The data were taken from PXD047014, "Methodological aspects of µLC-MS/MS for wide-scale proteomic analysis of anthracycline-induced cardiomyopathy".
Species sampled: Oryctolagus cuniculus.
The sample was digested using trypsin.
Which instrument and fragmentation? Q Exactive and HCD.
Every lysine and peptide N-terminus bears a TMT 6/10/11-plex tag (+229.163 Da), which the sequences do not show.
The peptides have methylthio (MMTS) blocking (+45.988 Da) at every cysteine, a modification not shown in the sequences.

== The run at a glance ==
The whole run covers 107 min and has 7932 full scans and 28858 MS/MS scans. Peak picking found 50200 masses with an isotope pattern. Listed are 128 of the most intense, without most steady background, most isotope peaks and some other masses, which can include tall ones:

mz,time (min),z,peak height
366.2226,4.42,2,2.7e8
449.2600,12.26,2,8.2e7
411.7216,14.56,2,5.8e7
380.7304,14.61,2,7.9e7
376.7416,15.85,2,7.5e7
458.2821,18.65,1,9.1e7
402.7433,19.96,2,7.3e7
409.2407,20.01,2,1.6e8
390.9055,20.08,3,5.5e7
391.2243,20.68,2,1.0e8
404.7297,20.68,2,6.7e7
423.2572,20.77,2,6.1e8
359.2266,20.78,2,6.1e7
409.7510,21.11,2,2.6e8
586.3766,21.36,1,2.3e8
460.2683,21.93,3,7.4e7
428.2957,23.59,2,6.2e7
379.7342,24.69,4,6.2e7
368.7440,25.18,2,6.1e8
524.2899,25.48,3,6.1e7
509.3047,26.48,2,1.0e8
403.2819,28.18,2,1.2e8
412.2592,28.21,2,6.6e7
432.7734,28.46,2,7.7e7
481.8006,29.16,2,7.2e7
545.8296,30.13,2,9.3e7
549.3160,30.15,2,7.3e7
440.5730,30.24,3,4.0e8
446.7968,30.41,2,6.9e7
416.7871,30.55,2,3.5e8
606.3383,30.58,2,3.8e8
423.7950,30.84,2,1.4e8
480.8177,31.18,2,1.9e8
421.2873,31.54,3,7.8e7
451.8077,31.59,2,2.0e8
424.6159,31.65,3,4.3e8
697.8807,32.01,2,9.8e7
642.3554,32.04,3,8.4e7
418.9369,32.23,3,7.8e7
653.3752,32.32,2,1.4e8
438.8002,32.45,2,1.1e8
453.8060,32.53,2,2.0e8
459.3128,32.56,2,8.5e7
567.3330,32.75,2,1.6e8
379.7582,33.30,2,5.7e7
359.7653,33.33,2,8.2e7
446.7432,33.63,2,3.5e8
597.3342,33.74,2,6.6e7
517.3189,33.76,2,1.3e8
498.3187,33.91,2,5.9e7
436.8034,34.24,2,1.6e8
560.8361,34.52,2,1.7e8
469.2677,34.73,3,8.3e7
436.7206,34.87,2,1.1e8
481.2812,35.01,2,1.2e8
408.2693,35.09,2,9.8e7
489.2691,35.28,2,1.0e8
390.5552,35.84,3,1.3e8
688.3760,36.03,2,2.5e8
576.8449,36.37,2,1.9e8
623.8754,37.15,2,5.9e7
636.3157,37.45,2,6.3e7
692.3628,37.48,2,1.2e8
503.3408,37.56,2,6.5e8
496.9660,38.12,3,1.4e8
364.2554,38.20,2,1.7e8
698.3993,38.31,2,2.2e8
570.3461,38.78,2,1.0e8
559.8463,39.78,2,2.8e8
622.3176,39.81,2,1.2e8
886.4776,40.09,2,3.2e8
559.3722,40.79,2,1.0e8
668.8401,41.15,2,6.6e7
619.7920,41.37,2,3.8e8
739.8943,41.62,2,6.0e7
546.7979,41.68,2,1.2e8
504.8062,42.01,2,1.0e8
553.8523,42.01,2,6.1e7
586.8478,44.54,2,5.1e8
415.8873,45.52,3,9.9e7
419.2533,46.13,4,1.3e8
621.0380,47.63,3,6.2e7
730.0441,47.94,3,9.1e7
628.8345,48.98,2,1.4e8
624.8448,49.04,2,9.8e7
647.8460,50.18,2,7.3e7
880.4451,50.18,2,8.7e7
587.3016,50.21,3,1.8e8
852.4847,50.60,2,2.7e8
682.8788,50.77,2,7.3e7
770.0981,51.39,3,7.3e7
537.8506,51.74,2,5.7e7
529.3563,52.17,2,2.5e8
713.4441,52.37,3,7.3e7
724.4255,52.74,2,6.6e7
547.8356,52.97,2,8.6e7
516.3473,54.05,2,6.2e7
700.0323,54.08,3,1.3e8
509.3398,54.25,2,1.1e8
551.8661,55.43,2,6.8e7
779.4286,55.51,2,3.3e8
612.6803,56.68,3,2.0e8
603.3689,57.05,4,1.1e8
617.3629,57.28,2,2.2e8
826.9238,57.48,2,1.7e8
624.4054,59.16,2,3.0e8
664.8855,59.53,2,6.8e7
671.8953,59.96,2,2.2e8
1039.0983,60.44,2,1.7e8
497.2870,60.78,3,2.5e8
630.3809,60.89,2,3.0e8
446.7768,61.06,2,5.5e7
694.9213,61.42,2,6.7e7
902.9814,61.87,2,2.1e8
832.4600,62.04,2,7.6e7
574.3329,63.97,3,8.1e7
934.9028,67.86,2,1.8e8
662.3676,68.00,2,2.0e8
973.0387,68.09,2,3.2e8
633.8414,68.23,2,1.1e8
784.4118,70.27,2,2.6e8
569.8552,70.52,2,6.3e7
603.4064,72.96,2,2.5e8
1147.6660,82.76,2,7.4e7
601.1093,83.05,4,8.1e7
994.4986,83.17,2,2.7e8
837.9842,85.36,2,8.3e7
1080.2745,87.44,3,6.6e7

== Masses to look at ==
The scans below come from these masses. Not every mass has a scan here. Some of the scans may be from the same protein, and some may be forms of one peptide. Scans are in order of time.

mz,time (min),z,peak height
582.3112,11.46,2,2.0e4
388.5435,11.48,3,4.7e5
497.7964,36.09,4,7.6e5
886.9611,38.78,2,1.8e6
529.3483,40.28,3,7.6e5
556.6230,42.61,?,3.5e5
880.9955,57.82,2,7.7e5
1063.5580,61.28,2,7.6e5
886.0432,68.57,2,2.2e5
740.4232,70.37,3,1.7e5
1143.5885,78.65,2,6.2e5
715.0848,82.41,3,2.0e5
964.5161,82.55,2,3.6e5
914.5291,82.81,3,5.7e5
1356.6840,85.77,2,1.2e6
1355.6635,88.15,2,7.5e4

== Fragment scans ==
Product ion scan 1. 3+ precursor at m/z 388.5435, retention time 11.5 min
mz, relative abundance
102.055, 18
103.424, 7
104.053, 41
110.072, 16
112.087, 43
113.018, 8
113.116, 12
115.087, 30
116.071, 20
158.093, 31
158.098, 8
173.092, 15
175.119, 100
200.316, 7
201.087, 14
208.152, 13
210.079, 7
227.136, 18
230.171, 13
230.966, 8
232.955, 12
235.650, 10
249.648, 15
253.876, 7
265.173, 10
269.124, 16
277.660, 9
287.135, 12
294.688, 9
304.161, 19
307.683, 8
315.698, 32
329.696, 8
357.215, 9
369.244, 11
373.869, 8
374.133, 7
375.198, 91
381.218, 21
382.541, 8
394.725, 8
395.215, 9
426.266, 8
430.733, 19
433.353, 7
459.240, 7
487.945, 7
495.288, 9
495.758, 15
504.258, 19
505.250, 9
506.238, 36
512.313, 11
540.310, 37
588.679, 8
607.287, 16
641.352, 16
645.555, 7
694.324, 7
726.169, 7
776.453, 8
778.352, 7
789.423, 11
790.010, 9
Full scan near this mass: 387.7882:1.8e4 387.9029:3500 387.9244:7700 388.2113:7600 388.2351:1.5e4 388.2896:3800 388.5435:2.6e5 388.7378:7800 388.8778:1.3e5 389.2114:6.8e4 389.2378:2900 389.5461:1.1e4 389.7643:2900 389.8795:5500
Fragment ions:
ion	m/z
y1 +R	175.119
y2 +E	304.161
y3 +A	375.198
y4 +M	506.238
y5 +T	607.287
y7 +GN	778.352
b4^2+	329.696
b5 +M	789.423
b5^2+	395.215
b6^2+ +A	430.733
y1-17	158.093
y2-17	287.135
b2-17	426.266
b3-17	540.310
b4-17	641.352
prec-18^3+	382.541
int(AE-28)	173.092
int(AE)	201.087
imm(E)	102.055
imm(M)	104.053
imm(R-17)	112.087
intact tag	230.171
Ranked matches:
* RGNTMAER, probability 0.99
Protein: Dystrobrevin (DTNA, A0A5F9C316)

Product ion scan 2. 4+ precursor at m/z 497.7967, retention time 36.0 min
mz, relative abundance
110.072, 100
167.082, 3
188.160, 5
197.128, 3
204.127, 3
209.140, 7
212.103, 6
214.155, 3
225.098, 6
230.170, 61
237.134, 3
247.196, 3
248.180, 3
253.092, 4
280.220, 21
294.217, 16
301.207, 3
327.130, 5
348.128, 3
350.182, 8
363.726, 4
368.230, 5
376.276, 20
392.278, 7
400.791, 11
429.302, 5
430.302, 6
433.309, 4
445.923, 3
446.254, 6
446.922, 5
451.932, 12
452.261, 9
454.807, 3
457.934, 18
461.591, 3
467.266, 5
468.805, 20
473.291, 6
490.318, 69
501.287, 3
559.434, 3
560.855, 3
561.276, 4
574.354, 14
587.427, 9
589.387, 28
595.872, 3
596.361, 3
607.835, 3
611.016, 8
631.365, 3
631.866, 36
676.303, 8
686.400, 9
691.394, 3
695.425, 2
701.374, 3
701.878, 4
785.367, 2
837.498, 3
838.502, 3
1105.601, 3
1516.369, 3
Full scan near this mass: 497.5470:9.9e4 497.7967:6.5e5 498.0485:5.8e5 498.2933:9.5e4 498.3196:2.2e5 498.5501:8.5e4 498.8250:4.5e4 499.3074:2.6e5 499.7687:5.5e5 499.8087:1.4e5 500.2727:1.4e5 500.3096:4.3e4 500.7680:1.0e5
Fragment ions:
ion	m/z
y1 +K	376.276
y2 +N	490.318
y3 +V	589.387
y4^2+ +H	363.726
y10^2+	701.374
b1 +K	587.427
b1^2+	294.217
b3^2+ +PV	392.278
b4^2+ +H[Oxidation]	468.805
b6^2+ +PN	574.354
b7^2+ +D	631.866
b8^3+ +H	467.266
y2-17	473.291
b8-18^2+	691.394
a1	559.434
int(PV)	197.128
int(HV-28)	209.140
int(PN)	212.103
int(DH-28)	225.098
int(HV)	237.134
int(DH)	253.092
int(PND)	327.130
int(PVH[Oxidation])	350.182
int(PVH[Oxidation]PN)	561.276
int(PVH[Oxidation]PND)	676.303
imm(H)	110.072
intact tag	230.170
y10^2+ 13C	701.878
Ranked matches:
* KPVH[Oxidation]PNDHVNK, probability 0.65
* KP[Oxidation]VHPNDHVNK, probability 0.10
These differ only in where the modification sits.
Protein: Fumarate hydratase, mitochondrial (FH, G1TUE0), if the peptide is right

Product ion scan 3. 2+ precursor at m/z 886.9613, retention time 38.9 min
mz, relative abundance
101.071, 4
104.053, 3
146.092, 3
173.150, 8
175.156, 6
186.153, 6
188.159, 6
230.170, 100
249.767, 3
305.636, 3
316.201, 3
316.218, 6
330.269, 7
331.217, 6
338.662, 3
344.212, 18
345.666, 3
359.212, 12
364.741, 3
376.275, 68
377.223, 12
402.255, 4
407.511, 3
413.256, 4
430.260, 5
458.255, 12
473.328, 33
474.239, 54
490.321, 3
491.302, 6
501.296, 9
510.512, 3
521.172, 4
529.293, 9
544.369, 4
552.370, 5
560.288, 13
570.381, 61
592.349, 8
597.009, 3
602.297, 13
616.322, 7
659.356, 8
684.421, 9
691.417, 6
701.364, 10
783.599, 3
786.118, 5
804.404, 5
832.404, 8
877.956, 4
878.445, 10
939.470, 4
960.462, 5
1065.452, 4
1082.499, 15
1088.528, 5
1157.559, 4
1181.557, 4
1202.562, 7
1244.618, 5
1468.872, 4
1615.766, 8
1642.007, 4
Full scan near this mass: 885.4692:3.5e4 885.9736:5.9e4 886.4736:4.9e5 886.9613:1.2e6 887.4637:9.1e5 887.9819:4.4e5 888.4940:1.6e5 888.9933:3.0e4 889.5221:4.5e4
Fragment ions:
ion	m/z
y1 +K	376.275
y2 +D	491.302
y3 +T	592.349
y4 +V	691.417
y9	1244.618
b1 +N	344.212
b2 +N	458.255
b3 +A	529.293
b4 +S	616.322
b6 +TS	804.404
b8 +YD	1082.499
b9 +V	1181.557
a1	316.218
a2	430.260
a3	501.296
prec-18^2+	877.956
prec-17^2+	878.445
intact tag	230.170
Ranked matches:
* NNASTSYDVTDK, probability 0.99
Protein: 60S ribosomal protein L3-like (RPL3L, G1TBB3)

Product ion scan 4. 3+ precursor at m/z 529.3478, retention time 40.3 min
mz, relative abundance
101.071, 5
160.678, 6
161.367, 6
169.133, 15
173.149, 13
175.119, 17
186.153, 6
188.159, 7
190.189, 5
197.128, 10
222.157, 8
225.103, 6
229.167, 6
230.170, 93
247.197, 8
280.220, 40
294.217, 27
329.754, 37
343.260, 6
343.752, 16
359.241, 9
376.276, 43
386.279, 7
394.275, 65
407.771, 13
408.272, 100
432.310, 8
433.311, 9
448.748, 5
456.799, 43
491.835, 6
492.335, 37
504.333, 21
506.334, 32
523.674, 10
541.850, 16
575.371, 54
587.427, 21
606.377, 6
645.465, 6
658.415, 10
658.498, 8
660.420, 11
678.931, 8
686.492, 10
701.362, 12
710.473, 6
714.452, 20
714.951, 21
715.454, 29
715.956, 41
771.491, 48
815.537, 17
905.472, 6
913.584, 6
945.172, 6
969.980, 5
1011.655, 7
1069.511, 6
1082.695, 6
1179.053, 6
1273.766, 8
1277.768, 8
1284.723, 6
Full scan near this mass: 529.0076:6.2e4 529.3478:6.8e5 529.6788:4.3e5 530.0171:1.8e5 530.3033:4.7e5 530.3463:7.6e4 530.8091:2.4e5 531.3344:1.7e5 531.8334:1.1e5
Fragment ions:
ion	m/z
y1 +K	376.276
y2 +Q	504.333
y3 +A	575.371
y5 +PV	771.491
b1 +K	587.427
b1^2+	294.217
b2 +V	686.492
b2^2+	343.752
b3 +E	815.537
b3^2+	408.272
b4^2+ +P	456.799
b5 +V	1011.655
b5^2+	506.334
b6 +A	1082.695
b6^2+	541.850
a2	658.498
prec-17^3+	523.674
int(PV-28)	169.133
int(PV)	197.128
imm(Q)	101.071
intact tag	230.170
Ranked matches:
* KVEPVAQK, probability 0.99
Protein: Erythrocyte membrane protein band 4.1 like 2 (EPB41L2, A0A5F9DE50)

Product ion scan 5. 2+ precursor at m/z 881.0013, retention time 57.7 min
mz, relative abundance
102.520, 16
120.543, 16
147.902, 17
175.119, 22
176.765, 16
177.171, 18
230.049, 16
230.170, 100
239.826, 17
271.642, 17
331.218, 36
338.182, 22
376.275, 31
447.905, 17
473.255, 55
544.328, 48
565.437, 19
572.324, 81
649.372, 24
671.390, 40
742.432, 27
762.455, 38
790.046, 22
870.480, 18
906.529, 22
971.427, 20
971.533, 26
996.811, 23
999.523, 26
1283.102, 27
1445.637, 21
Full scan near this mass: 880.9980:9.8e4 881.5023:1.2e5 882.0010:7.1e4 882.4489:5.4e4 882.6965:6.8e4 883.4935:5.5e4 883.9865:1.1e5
Fragment ions:
ion	m/z
y1 +K	376.275
y4 +SGE	649.372
y5 +L	762.455
b2 +EN	473.255
b3 +V	572.324
b4 +V	671.390
b5 +A	742.432
b6 +Q	870.480
b7 +E	999.523
a1	331.218
a3	544.328
a7	971.533
intact tag	230.170
Ranked matches:
* ENVVAQELSGEK, probability 0.90
Protein: Erythrocyte membrane protein band 4.1 like 2 (EPB41L2, A0A5F9DE50)

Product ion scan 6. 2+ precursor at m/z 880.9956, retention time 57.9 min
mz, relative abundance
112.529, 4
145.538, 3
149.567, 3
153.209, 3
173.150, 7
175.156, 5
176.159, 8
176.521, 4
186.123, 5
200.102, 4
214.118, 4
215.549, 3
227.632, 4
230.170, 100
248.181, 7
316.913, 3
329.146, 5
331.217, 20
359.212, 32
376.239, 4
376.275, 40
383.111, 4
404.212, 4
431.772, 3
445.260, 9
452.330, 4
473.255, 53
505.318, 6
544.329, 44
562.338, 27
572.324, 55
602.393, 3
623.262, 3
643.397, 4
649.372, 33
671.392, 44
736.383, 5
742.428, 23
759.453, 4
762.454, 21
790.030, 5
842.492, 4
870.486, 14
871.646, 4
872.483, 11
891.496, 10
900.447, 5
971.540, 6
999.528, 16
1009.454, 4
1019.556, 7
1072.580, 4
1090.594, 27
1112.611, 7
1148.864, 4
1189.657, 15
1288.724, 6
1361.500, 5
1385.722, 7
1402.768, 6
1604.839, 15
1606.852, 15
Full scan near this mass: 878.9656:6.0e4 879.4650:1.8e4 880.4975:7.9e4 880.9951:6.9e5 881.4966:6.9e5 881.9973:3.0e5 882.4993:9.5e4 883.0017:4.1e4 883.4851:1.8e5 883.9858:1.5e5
Same precursor as scan 5 and at about the same time. The peaks in common include that scan's b3, b4, b5, b6, b7, y1, y4 and y5.
Fragment ions:
ion	m/z
y1 +K	376.275
y2 +E	505.318
y3 +G	562.338
y4 +S	649.372
y5 +L	762.454
y6 +E	891.496
y7 +Q	1019.556
y8 +A	1090.594
y9 +V	1189.657
y10 +V	1288.724
y11 +N	1402.768
b1 +E	359.212
b2 +N	473.255
b3 +V	572.324
b4 +V	671.392
b5 +A	742.428
b6 +Q	870.486
b7 +E	999.528
b8 +L	1112.611
y8-18	1072.580
a1	331.217
a2	445.260
a3	544.329
a4	643.397
a6	842.492
a7	971.540
prec-17^2+	872.483
int(NV-28)	186.123
int(AQ)	200.102
int(NV)	214.118
int(AQE)	329.146
intact tag	230.170
Ranked matches:
* ENVVAQELSGEK, probability 0.99
Protein: Erythrocyte membrane protein band 4.1 like 2 (EPB41L2, A0A5F9DE50)

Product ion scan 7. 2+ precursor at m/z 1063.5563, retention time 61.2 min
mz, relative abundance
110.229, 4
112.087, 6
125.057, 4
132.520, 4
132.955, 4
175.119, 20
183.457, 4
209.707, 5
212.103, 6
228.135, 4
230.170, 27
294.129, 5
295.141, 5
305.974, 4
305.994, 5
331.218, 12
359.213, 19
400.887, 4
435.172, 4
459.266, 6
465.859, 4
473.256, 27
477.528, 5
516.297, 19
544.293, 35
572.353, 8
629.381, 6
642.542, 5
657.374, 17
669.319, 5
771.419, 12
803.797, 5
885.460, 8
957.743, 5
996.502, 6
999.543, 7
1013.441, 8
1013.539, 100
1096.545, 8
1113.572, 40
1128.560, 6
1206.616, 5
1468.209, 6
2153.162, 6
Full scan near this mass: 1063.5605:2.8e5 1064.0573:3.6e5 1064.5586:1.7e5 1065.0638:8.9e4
Fragment ions:
ion	m/z
y1 +R	175.119
y4 +NVA	459.266
y5 +L	572.353
y9	1013.539
y10 +D	1128.560
b1 +E	359.213
b2 +N	473.256
b3 +A	544.293
b4 +L	657.374
b5 +N	771.419
b6 +N	885.460
b8 +LD	1113.572
y9-17	996.502
b8-17	1096.545
a1	331.218
a3	516.297
a4	629.381
int(PN)	212.103
int(LN)	228.135
int(PNTELN)	669.319
imm(R-17)	112.087
intact tag	230.170
Ranked matches:
* ENALNNLDPNTELNVAR, probability 0.99
Protein: Dystrobrevin (DTNA, A0A5F9C316)

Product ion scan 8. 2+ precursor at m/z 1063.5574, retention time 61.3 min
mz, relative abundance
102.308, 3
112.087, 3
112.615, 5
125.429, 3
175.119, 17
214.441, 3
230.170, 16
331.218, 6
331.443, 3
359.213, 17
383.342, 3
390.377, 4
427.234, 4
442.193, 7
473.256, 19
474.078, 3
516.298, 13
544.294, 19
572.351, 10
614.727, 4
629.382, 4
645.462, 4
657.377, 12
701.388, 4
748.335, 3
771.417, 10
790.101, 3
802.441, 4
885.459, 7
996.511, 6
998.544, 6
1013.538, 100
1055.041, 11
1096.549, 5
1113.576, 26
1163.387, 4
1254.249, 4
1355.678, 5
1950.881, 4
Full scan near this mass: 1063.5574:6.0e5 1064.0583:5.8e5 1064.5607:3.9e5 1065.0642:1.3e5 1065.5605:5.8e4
Same precursor as scan 7 and at about the same time. Recurring here: scan 7's b3, b4, b5, b6, b8, y1, y5 and y9.
Fragment ions:
ion	m/z
y1 +R	175.119
y5	572.351
y6 +E	701.388
y7 +T	802.441
y9 +PN	1013.538
y12 +NLD	1355.678
b1 +E	359.213
b2 +N	473.256
b3 +A	544.294
b4 +L	657.377
b5 +N	771.417
b6 +N	885.459
b7 +L	998.544
b8 +D	1113.576
y9-17	996.511
b8-17	1096.549
a1	331.218
a3	516.298
a4	629.382
prec-17^2+	1055.041
int(PNTE)	442.193
imm(R-17)	112.087
intact tag	230.170
Ranked matches:
* ENALNNLDPNTELNVAR, probability 0.99
Protein: Dystrobrevin (DTNA, A0A5F9C316)

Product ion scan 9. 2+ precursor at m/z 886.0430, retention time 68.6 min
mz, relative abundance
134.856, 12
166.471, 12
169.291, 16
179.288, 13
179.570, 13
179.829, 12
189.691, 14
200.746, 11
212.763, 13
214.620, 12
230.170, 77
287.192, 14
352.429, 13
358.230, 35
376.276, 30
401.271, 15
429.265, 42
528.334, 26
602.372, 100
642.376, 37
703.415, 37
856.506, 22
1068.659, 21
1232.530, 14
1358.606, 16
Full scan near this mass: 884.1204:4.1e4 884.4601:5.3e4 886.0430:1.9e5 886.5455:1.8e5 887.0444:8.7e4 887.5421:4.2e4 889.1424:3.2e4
Fragment ions:
ion	m/z
y1 +K	376.276
y3 +PE	602.372
y4 +T	703.415
b1 +G	287.192
b2 +A	358.230
b3 +A	429.265
b4 +V	528.334
b5 +N	642.376
b7 +LT	856.506
b9 +LV	1068.659
a3	401.271
intact tag	230.170
Ranked matches:
* GAAVNLTLVTPEK, probability 0.99
Protein: Mitochondrial glutamate carrier 2 (SLC25A18, G1SS32)

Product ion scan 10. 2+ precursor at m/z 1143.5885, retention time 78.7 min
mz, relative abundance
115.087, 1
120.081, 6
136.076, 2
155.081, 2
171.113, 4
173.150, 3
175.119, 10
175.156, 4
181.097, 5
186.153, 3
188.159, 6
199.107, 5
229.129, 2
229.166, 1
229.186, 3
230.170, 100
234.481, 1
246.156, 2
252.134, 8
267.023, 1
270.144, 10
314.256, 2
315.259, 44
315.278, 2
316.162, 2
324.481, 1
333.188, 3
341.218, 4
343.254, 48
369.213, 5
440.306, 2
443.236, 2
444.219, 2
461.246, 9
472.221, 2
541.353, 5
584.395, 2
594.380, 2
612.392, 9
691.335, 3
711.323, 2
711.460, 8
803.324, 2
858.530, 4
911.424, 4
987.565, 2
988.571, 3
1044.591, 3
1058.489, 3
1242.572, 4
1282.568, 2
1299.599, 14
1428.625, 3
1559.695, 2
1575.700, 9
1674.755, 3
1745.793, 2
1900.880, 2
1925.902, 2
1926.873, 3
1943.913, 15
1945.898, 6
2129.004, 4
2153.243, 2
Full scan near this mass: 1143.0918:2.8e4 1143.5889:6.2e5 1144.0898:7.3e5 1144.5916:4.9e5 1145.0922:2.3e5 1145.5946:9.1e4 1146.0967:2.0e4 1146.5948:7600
Fragment ions:
ion	m/z
y1 +R	175.119
y2 +A	246.156
y3 +S	333.188
y4 +Q	461.246
y6 +TE	691.335
y8 +GY	911.424
y9 +F	1058.489
y11 +PS	1242.572
y12 +G	1299.599
y13 +E	1428.625
y14 +F	1575.700
y18	1943.913
b1 +L	343.254
b2 +P	440.306
b3 +T	541.353
b4 +A	612.392
b5 +V	711.460
b6 +F	858.530
b7 +E	987.565
b8 +G	1044.591
y2-17	229.129
y3-17	316.162
y4-18	443.236
y4-17	444.219
y12-17	1282.568
y18-18	1925.902
y18-17	1926.873
b4-18	594.380
a1	315.259
a4	584.395
int(GP)	155.081
int(AV)	171.113
int(PT-18)	181.097
int(PT)	199.107
int(PTA-18)	252.134
int(PTA)	270.144
int(PTAV)	369.213
imm(F)	120.081
imm(Y)	136.076
intact tag	230.170
Ranked matches:
* LPTAVFEGPSFGYTEQSAR, probability 0.99
Protein: Dystrobrevin (DTNA, A0A5F9C316)

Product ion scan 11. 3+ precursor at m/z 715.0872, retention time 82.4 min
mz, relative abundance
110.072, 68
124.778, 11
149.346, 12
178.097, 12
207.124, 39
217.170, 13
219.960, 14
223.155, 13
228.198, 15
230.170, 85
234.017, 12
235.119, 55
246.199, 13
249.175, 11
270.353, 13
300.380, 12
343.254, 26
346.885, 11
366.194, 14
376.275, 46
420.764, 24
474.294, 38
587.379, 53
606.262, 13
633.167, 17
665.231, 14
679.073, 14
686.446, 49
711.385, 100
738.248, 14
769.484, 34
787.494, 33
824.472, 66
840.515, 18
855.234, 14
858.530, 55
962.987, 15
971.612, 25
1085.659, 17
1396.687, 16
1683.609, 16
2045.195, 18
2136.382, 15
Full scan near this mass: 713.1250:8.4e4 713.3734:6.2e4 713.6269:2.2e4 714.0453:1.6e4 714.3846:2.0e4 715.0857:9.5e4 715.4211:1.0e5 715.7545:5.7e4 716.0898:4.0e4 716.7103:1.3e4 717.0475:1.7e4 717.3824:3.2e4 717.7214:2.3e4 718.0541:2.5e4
Fragment ions:
ion	m/z
y1 +K	376.275
y4 +GYD	711.385
y5 +I	824.472
b1 +L	343.254
b2 +M	474.294
b3 +L	587.379
b4 +V	686.446
b5 +T	787.494
b6 +A	858.530
b7 +L	971.612
b8 +N	1085.659
b5-18	769.484
b6-18	840.515
int(PH-28)	207.124
int(PH)	235.119
imm(H)	110.072
intact tag	230.170
Ranked matches:
* LMLVTALNPHIGYDK, probability 0.99
Protein: Fumarate hydratase, mitochondrial (FH, G1TUE0)

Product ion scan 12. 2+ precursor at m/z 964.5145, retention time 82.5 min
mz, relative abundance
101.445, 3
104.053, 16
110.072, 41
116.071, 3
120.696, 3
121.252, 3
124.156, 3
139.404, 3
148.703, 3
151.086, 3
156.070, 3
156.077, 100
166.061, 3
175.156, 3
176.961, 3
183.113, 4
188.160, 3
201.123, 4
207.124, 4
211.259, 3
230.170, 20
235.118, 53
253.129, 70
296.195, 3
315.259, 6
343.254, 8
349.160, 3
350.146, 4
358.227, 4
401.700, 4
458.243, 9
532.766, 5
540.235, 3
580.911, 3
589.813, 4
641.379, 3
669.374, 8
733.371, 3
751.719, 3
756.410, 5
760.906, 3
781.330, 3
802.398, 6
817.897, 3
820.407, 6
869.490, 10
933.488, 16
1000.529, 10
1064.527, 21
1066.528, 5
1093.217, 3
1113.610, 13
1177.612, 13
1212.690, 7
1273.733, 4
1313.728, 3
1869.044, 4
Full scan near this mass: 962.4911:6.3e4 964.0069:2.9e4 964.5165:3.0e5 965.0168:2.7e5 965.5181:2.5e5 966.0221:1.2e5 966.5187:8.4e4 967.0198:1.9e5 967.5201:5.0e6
Fragment ions:
ion	m/z
y1 +H	156.077
y2 +P	253.129
b1 +L	343.254
b4 +M[Oxidation]NE	733.371
b5 +S	820.407
b6 +L	933.488
b7 +M	1064.527
b8 +L	1177.612
y2-18	235.118
y3-18	349.160
y3-17	350.146
y11-17^2+	589.813
b4-64	669.374
b5-64	756.410
b5-18	802.398
b6-64	869.490
b7-64	1000.529
b8-64	1113.610
b9-64	1212.690
b10-64	1313.728
a1	315.259
int(SL-18)	183.113
int(SL)	201.123
imm(M)	104.053
imm(H)	110.072
intact tag	230.170
Ranked matches:
* LM[Oxidation]NESLMLVTALNPH, probability 0.99
Protein: Fumarate hydratase, mitochondrial (FH, G1TUE0)

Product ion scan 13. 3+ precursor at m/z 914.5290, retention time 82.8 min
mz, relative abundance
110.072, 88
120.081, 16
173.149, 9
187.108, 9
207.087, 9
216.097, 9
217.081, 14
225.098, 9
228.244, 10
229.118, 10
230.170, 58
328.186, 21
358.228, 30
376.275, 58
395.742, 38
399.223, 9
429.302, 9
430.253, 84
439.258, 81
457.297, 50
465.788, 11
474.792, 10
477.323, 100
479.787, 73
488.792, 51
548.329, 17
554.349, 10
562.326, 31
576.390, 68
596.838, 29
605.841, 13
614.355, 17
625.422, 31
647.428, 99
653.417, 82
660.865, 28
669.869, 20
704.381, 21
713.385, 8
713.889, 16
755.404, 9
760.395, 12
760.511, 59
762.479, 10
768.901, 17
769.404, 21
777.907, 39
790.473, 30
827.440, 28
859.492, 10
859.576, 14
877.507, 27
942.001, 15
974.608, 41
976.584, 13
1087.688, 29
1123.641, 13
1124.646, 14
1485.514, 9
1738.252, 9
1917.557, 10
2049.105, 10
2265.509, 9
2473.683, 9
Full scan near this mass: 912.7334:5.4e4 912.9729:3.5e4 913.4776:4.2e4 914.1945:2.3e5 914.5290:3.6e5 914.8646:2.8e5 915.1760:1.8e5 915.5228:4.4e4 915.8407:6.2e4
Fragment ions:
ion	m/z
y1 +K	376.275
y2 +T	477.323
y3 +V	576.390
y4 +A	647.428
y5 +I	760.511
y6 +V	859.576
y7 +D	974.608
y8 +I	1087.688
b1 +Q	358.228
b2 +V	457.297
b3 +P	554.349
b4 +V	653.417
b5 +H	790.473
b5^2+	395.742
b6 +S	877.507
b6^2+	439.258
b7 +V	976.584
b7^2+	488.792
b8 +F	1123.641
b8^2+	562.326
b9^2+ +S	605.841
b10^2+ +Q	669.869
b11^2+ +S	713.385
b12^2+ +E	777.907
b13^2+ +V	827.440
b6-18	859.492
b6-18^2+	430.253
b7-18^2+	479.787
b9-18^2+	596.838
b10-18^2+	660.865
b11-18^2+	704.381
b12-18^2+	768.901
a2	429.302
a4	625.422
a5	762.479
int(SV)	187.108
int(HS-18)	207.087
int(SQ)	216.097
int(SE)	217.081
int(HS)	225.098
int(EV)	229.118
int(VID)	328.186
int(DVIA)	399.223
imm(H)	110.072
imm(F)	120.081
intact tag	230.170
b11^2+ 13C	713.889
b12-18^2+ 13C	769.404
b8 13C	1124.646
Ranked matches:
* QVPVHSVFSQSEVIDVIAVTK with an M+1 precursor, probability 0.99
Protein: 60S ribosomal protein L3-like (RPL3L, G1TBB3)

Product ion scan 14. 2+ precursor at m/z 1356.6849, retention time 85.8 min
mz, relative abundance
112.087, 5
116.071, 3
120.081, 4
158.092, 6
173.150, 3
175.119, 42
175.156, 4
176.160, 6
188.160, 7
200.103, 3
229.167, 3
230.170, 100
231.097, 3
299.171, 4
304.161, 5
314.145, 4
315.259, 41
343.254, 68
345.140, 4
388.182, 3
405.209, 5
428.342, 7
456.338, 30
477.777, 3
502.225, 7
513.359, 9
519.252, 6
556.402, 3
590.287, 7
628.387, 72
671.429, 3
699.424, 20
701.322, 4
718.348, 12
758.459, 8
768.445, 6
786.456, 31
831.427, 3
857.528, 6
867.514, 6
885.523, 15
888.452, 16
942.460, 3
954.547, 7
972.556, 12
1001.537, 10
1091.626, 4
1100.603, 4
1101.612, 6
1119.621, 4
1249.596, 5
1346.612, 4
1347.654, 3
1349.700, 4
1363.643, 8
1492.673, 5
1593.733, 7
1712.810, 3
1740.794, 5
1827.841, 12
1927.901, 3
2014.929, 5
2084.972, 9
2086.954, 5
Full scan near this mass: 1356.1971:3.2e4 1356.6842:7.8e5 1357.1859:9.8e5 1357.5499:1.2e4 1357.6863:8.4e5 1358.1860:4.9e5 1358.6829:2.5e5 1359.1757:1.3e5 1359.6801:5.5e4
Fragment ions:
ion	m/z
y1 +R	175.119
y2 +E	304.161
y3 +T	405.209
y4 +N	519.252
y5 +A	590.287
y6 +Q	718.348
y7 +I	831.427
y8 +G	888.452
y9 +L	1001.537
y10 +V	1100.603
y11 +C	1249.596
y12 +N	1363.643
y13 +E	1492.673
y14 +T	1593.733
y15 +F	1740.794
y16 +S	1827.841
y19 +ASV	2084.972
b1 +L	343.254
b2 +L	456.338
b3 +G	513.359
b4 +D	628.387
b5 +A	699.424
b6 +S	786.456
b7 +V	885.523
b8 +S	972.556
b9 +F	1119.621
y1-17	158.092
y3-17	388.182
y4-17	502.225
y6-17	701.322
y12-17	1346.612
b6-18	768.445
b7-18	867.514
b8-18	954.547
b9-18	1101.612
a1	315.259
a2	428.342
a5	671.429
a6	758.459
a7	857.528
a9	1091.626
int(QA)	200.103
int(TE)	231.097
int(GIQ)	299.171
int(QAN)	314.145
int(TEN)	345.140
imm(R-17)	112.087
imm(F)	120.081
intact tag	230.170
Ranked matches:
* LLGDASVSFTENCVLGIQANTER, probability 0.99
Protein: Fumarate hydratase, mitochondrial (FH, G1TUE0)

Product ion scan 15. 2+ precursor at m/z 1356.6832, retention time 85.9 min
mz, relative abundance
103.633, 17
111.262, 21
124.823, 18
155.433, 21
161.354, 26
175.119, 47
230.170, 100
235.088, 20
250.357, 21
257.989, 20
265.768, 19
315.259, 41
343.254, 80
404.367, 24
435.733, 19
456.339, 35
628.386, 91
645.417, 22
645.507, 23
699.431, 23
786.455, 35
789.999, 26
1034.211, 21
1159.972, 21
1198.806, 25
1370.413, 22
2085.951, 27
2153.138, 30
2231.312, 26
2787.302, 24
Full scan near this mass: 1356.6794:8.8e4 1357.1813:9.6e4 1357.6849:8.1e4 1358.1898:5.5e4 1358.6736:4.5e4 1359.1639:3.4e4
The same precursor as scan 14 and at about the same time. Shared peaks include that scan's b1, b2, b4, b6 and y1.
Fragment ions:
ion	m/z
y1 +R	175.119
b1 +L	343.254
b2 +L	456.339
b4 +GD	628.386
b6 +AS	786.455
a1	315.259
intact tag	230.170
Ranked matches:
* LLGDASVSFTENCVLGIQANTER, probability 0.90
Protein: Fumarate hydratase, mitochondrial (FH, G1TUE0)

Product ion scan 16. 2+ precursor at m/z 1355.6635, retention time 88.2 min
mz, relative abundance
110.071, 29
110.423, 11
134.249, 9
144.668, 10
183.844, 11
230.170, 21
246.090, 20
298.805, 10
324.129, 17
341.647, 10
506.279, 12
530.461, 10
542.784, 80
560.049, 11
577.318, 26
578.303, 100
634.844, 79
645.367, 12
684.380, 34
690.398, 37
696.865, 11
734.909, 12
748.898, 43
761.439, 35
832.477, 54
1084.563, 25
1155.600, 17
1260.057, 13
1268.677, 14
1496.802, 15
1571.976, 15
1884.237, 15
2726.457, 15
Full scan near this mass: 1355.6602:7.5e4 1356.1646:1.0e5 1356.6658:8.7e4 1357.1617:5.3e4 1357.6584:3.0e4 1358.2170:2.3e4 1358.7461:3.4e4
Fragment ions:
ion	m/z
b2 +FE	506.279
b3 +A	577.318
b4 +L	690.398
b5 +A	761.439
b6 +A	832.477
b8 +HD	1084.563
b9 +A	1155.600
b10 +L	1268.677
b12 +VE	1496.802
b12^2+	748.898
int(AHD)	324.129
imm(H)	110.071
intact tag	230.170
Ranked matches:
* FEALAAHDALVELSGAMNTTACSL, probability 0.90
Protein: Fumarate hydratase, mitochondrial (FH, G1TUE0)

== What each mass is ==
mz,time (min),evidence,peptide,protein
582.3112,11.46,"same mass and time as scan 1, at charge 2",RGNTMAER,DTNA
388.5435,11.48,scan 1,RGNTMAER,DTNA
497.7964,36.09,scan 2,KPVH[Oxidation]PNDHVNK (uncertain),"Fumarate hydratase, mitochondrial (G1TUE0), if the peptide is right"
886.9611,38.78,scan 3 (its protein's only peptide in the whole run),NNASTSYDVTDK,RPL3L (rests on one peptide)
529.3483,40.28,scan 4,KVEPVAQK,EPB41L2
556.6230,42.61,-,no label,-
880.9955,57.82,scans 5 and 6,ENVVAQELSGEK,EPB41L2
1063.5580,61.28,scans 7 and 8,ENALNNLDPNTELNVAR,DTNA
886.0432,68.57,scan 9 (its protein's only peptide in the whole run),GAAVNLTLVTPEK,SLC25A18 (rests on one peptide)
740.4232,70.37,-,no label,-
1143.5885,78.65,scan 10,LPTAVFEGPSFGYTEQSAR,DTNA
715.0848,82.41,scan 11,LMLVTALNPHIGYDK,"Fumarate hydratase, mitochondrial (G1TUE0)"
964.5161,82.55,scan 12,LM[Oxidation]NESLMLVTALNPH,"Fumarate hydratase, mitochondrial (G1TUE0)"
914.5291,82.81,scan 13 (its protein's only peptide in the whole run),QVPVHSVFSQSEVIDVIAVTK with an M+1 precursor,RPL3L (rests on one peptide)
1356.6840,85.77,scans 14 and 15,LLGDASVSFTENCVLGIQANTER,"Fumarate hydratase, mitochondrial (G1TUE0)"
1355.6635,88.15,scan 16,FEALAAHDALVELSGAMNTTACSL,"Fumarate hydratase, mitochondrial (G1TUE0)"

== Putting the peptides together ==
- Scans 1, 7, 8 and 10: 3 peptides of Dystrobrevin (DTNA, A0A5F9C316). These scans cover residues 8-15, 64-80 and 177-195 of its 713 residues.
- Scans 3 and 13: 2 peptides of 60S ribosomal protein L3-like (RPL3L, G1TBB3). These scans cover residues 244-264 and 341-352 of its 447 residues.
- Scans 4, 5 and 6: 2 peptides of Erythrocyte membrane protein band 4.1 like 2 (EPB41L2, A0A5F9DE50). These scans cover residues 825-832 and 916-927 of its 1105 residues.
- Scans 11, 12, 14, 15 and 16: 4 peptides of Fumarate hydratase, mitochondrial (FH, G1TUE0). These scans cover residues 310-333, 420-442 and 446-465 of its 508 residues. Scan 2 may belong here too.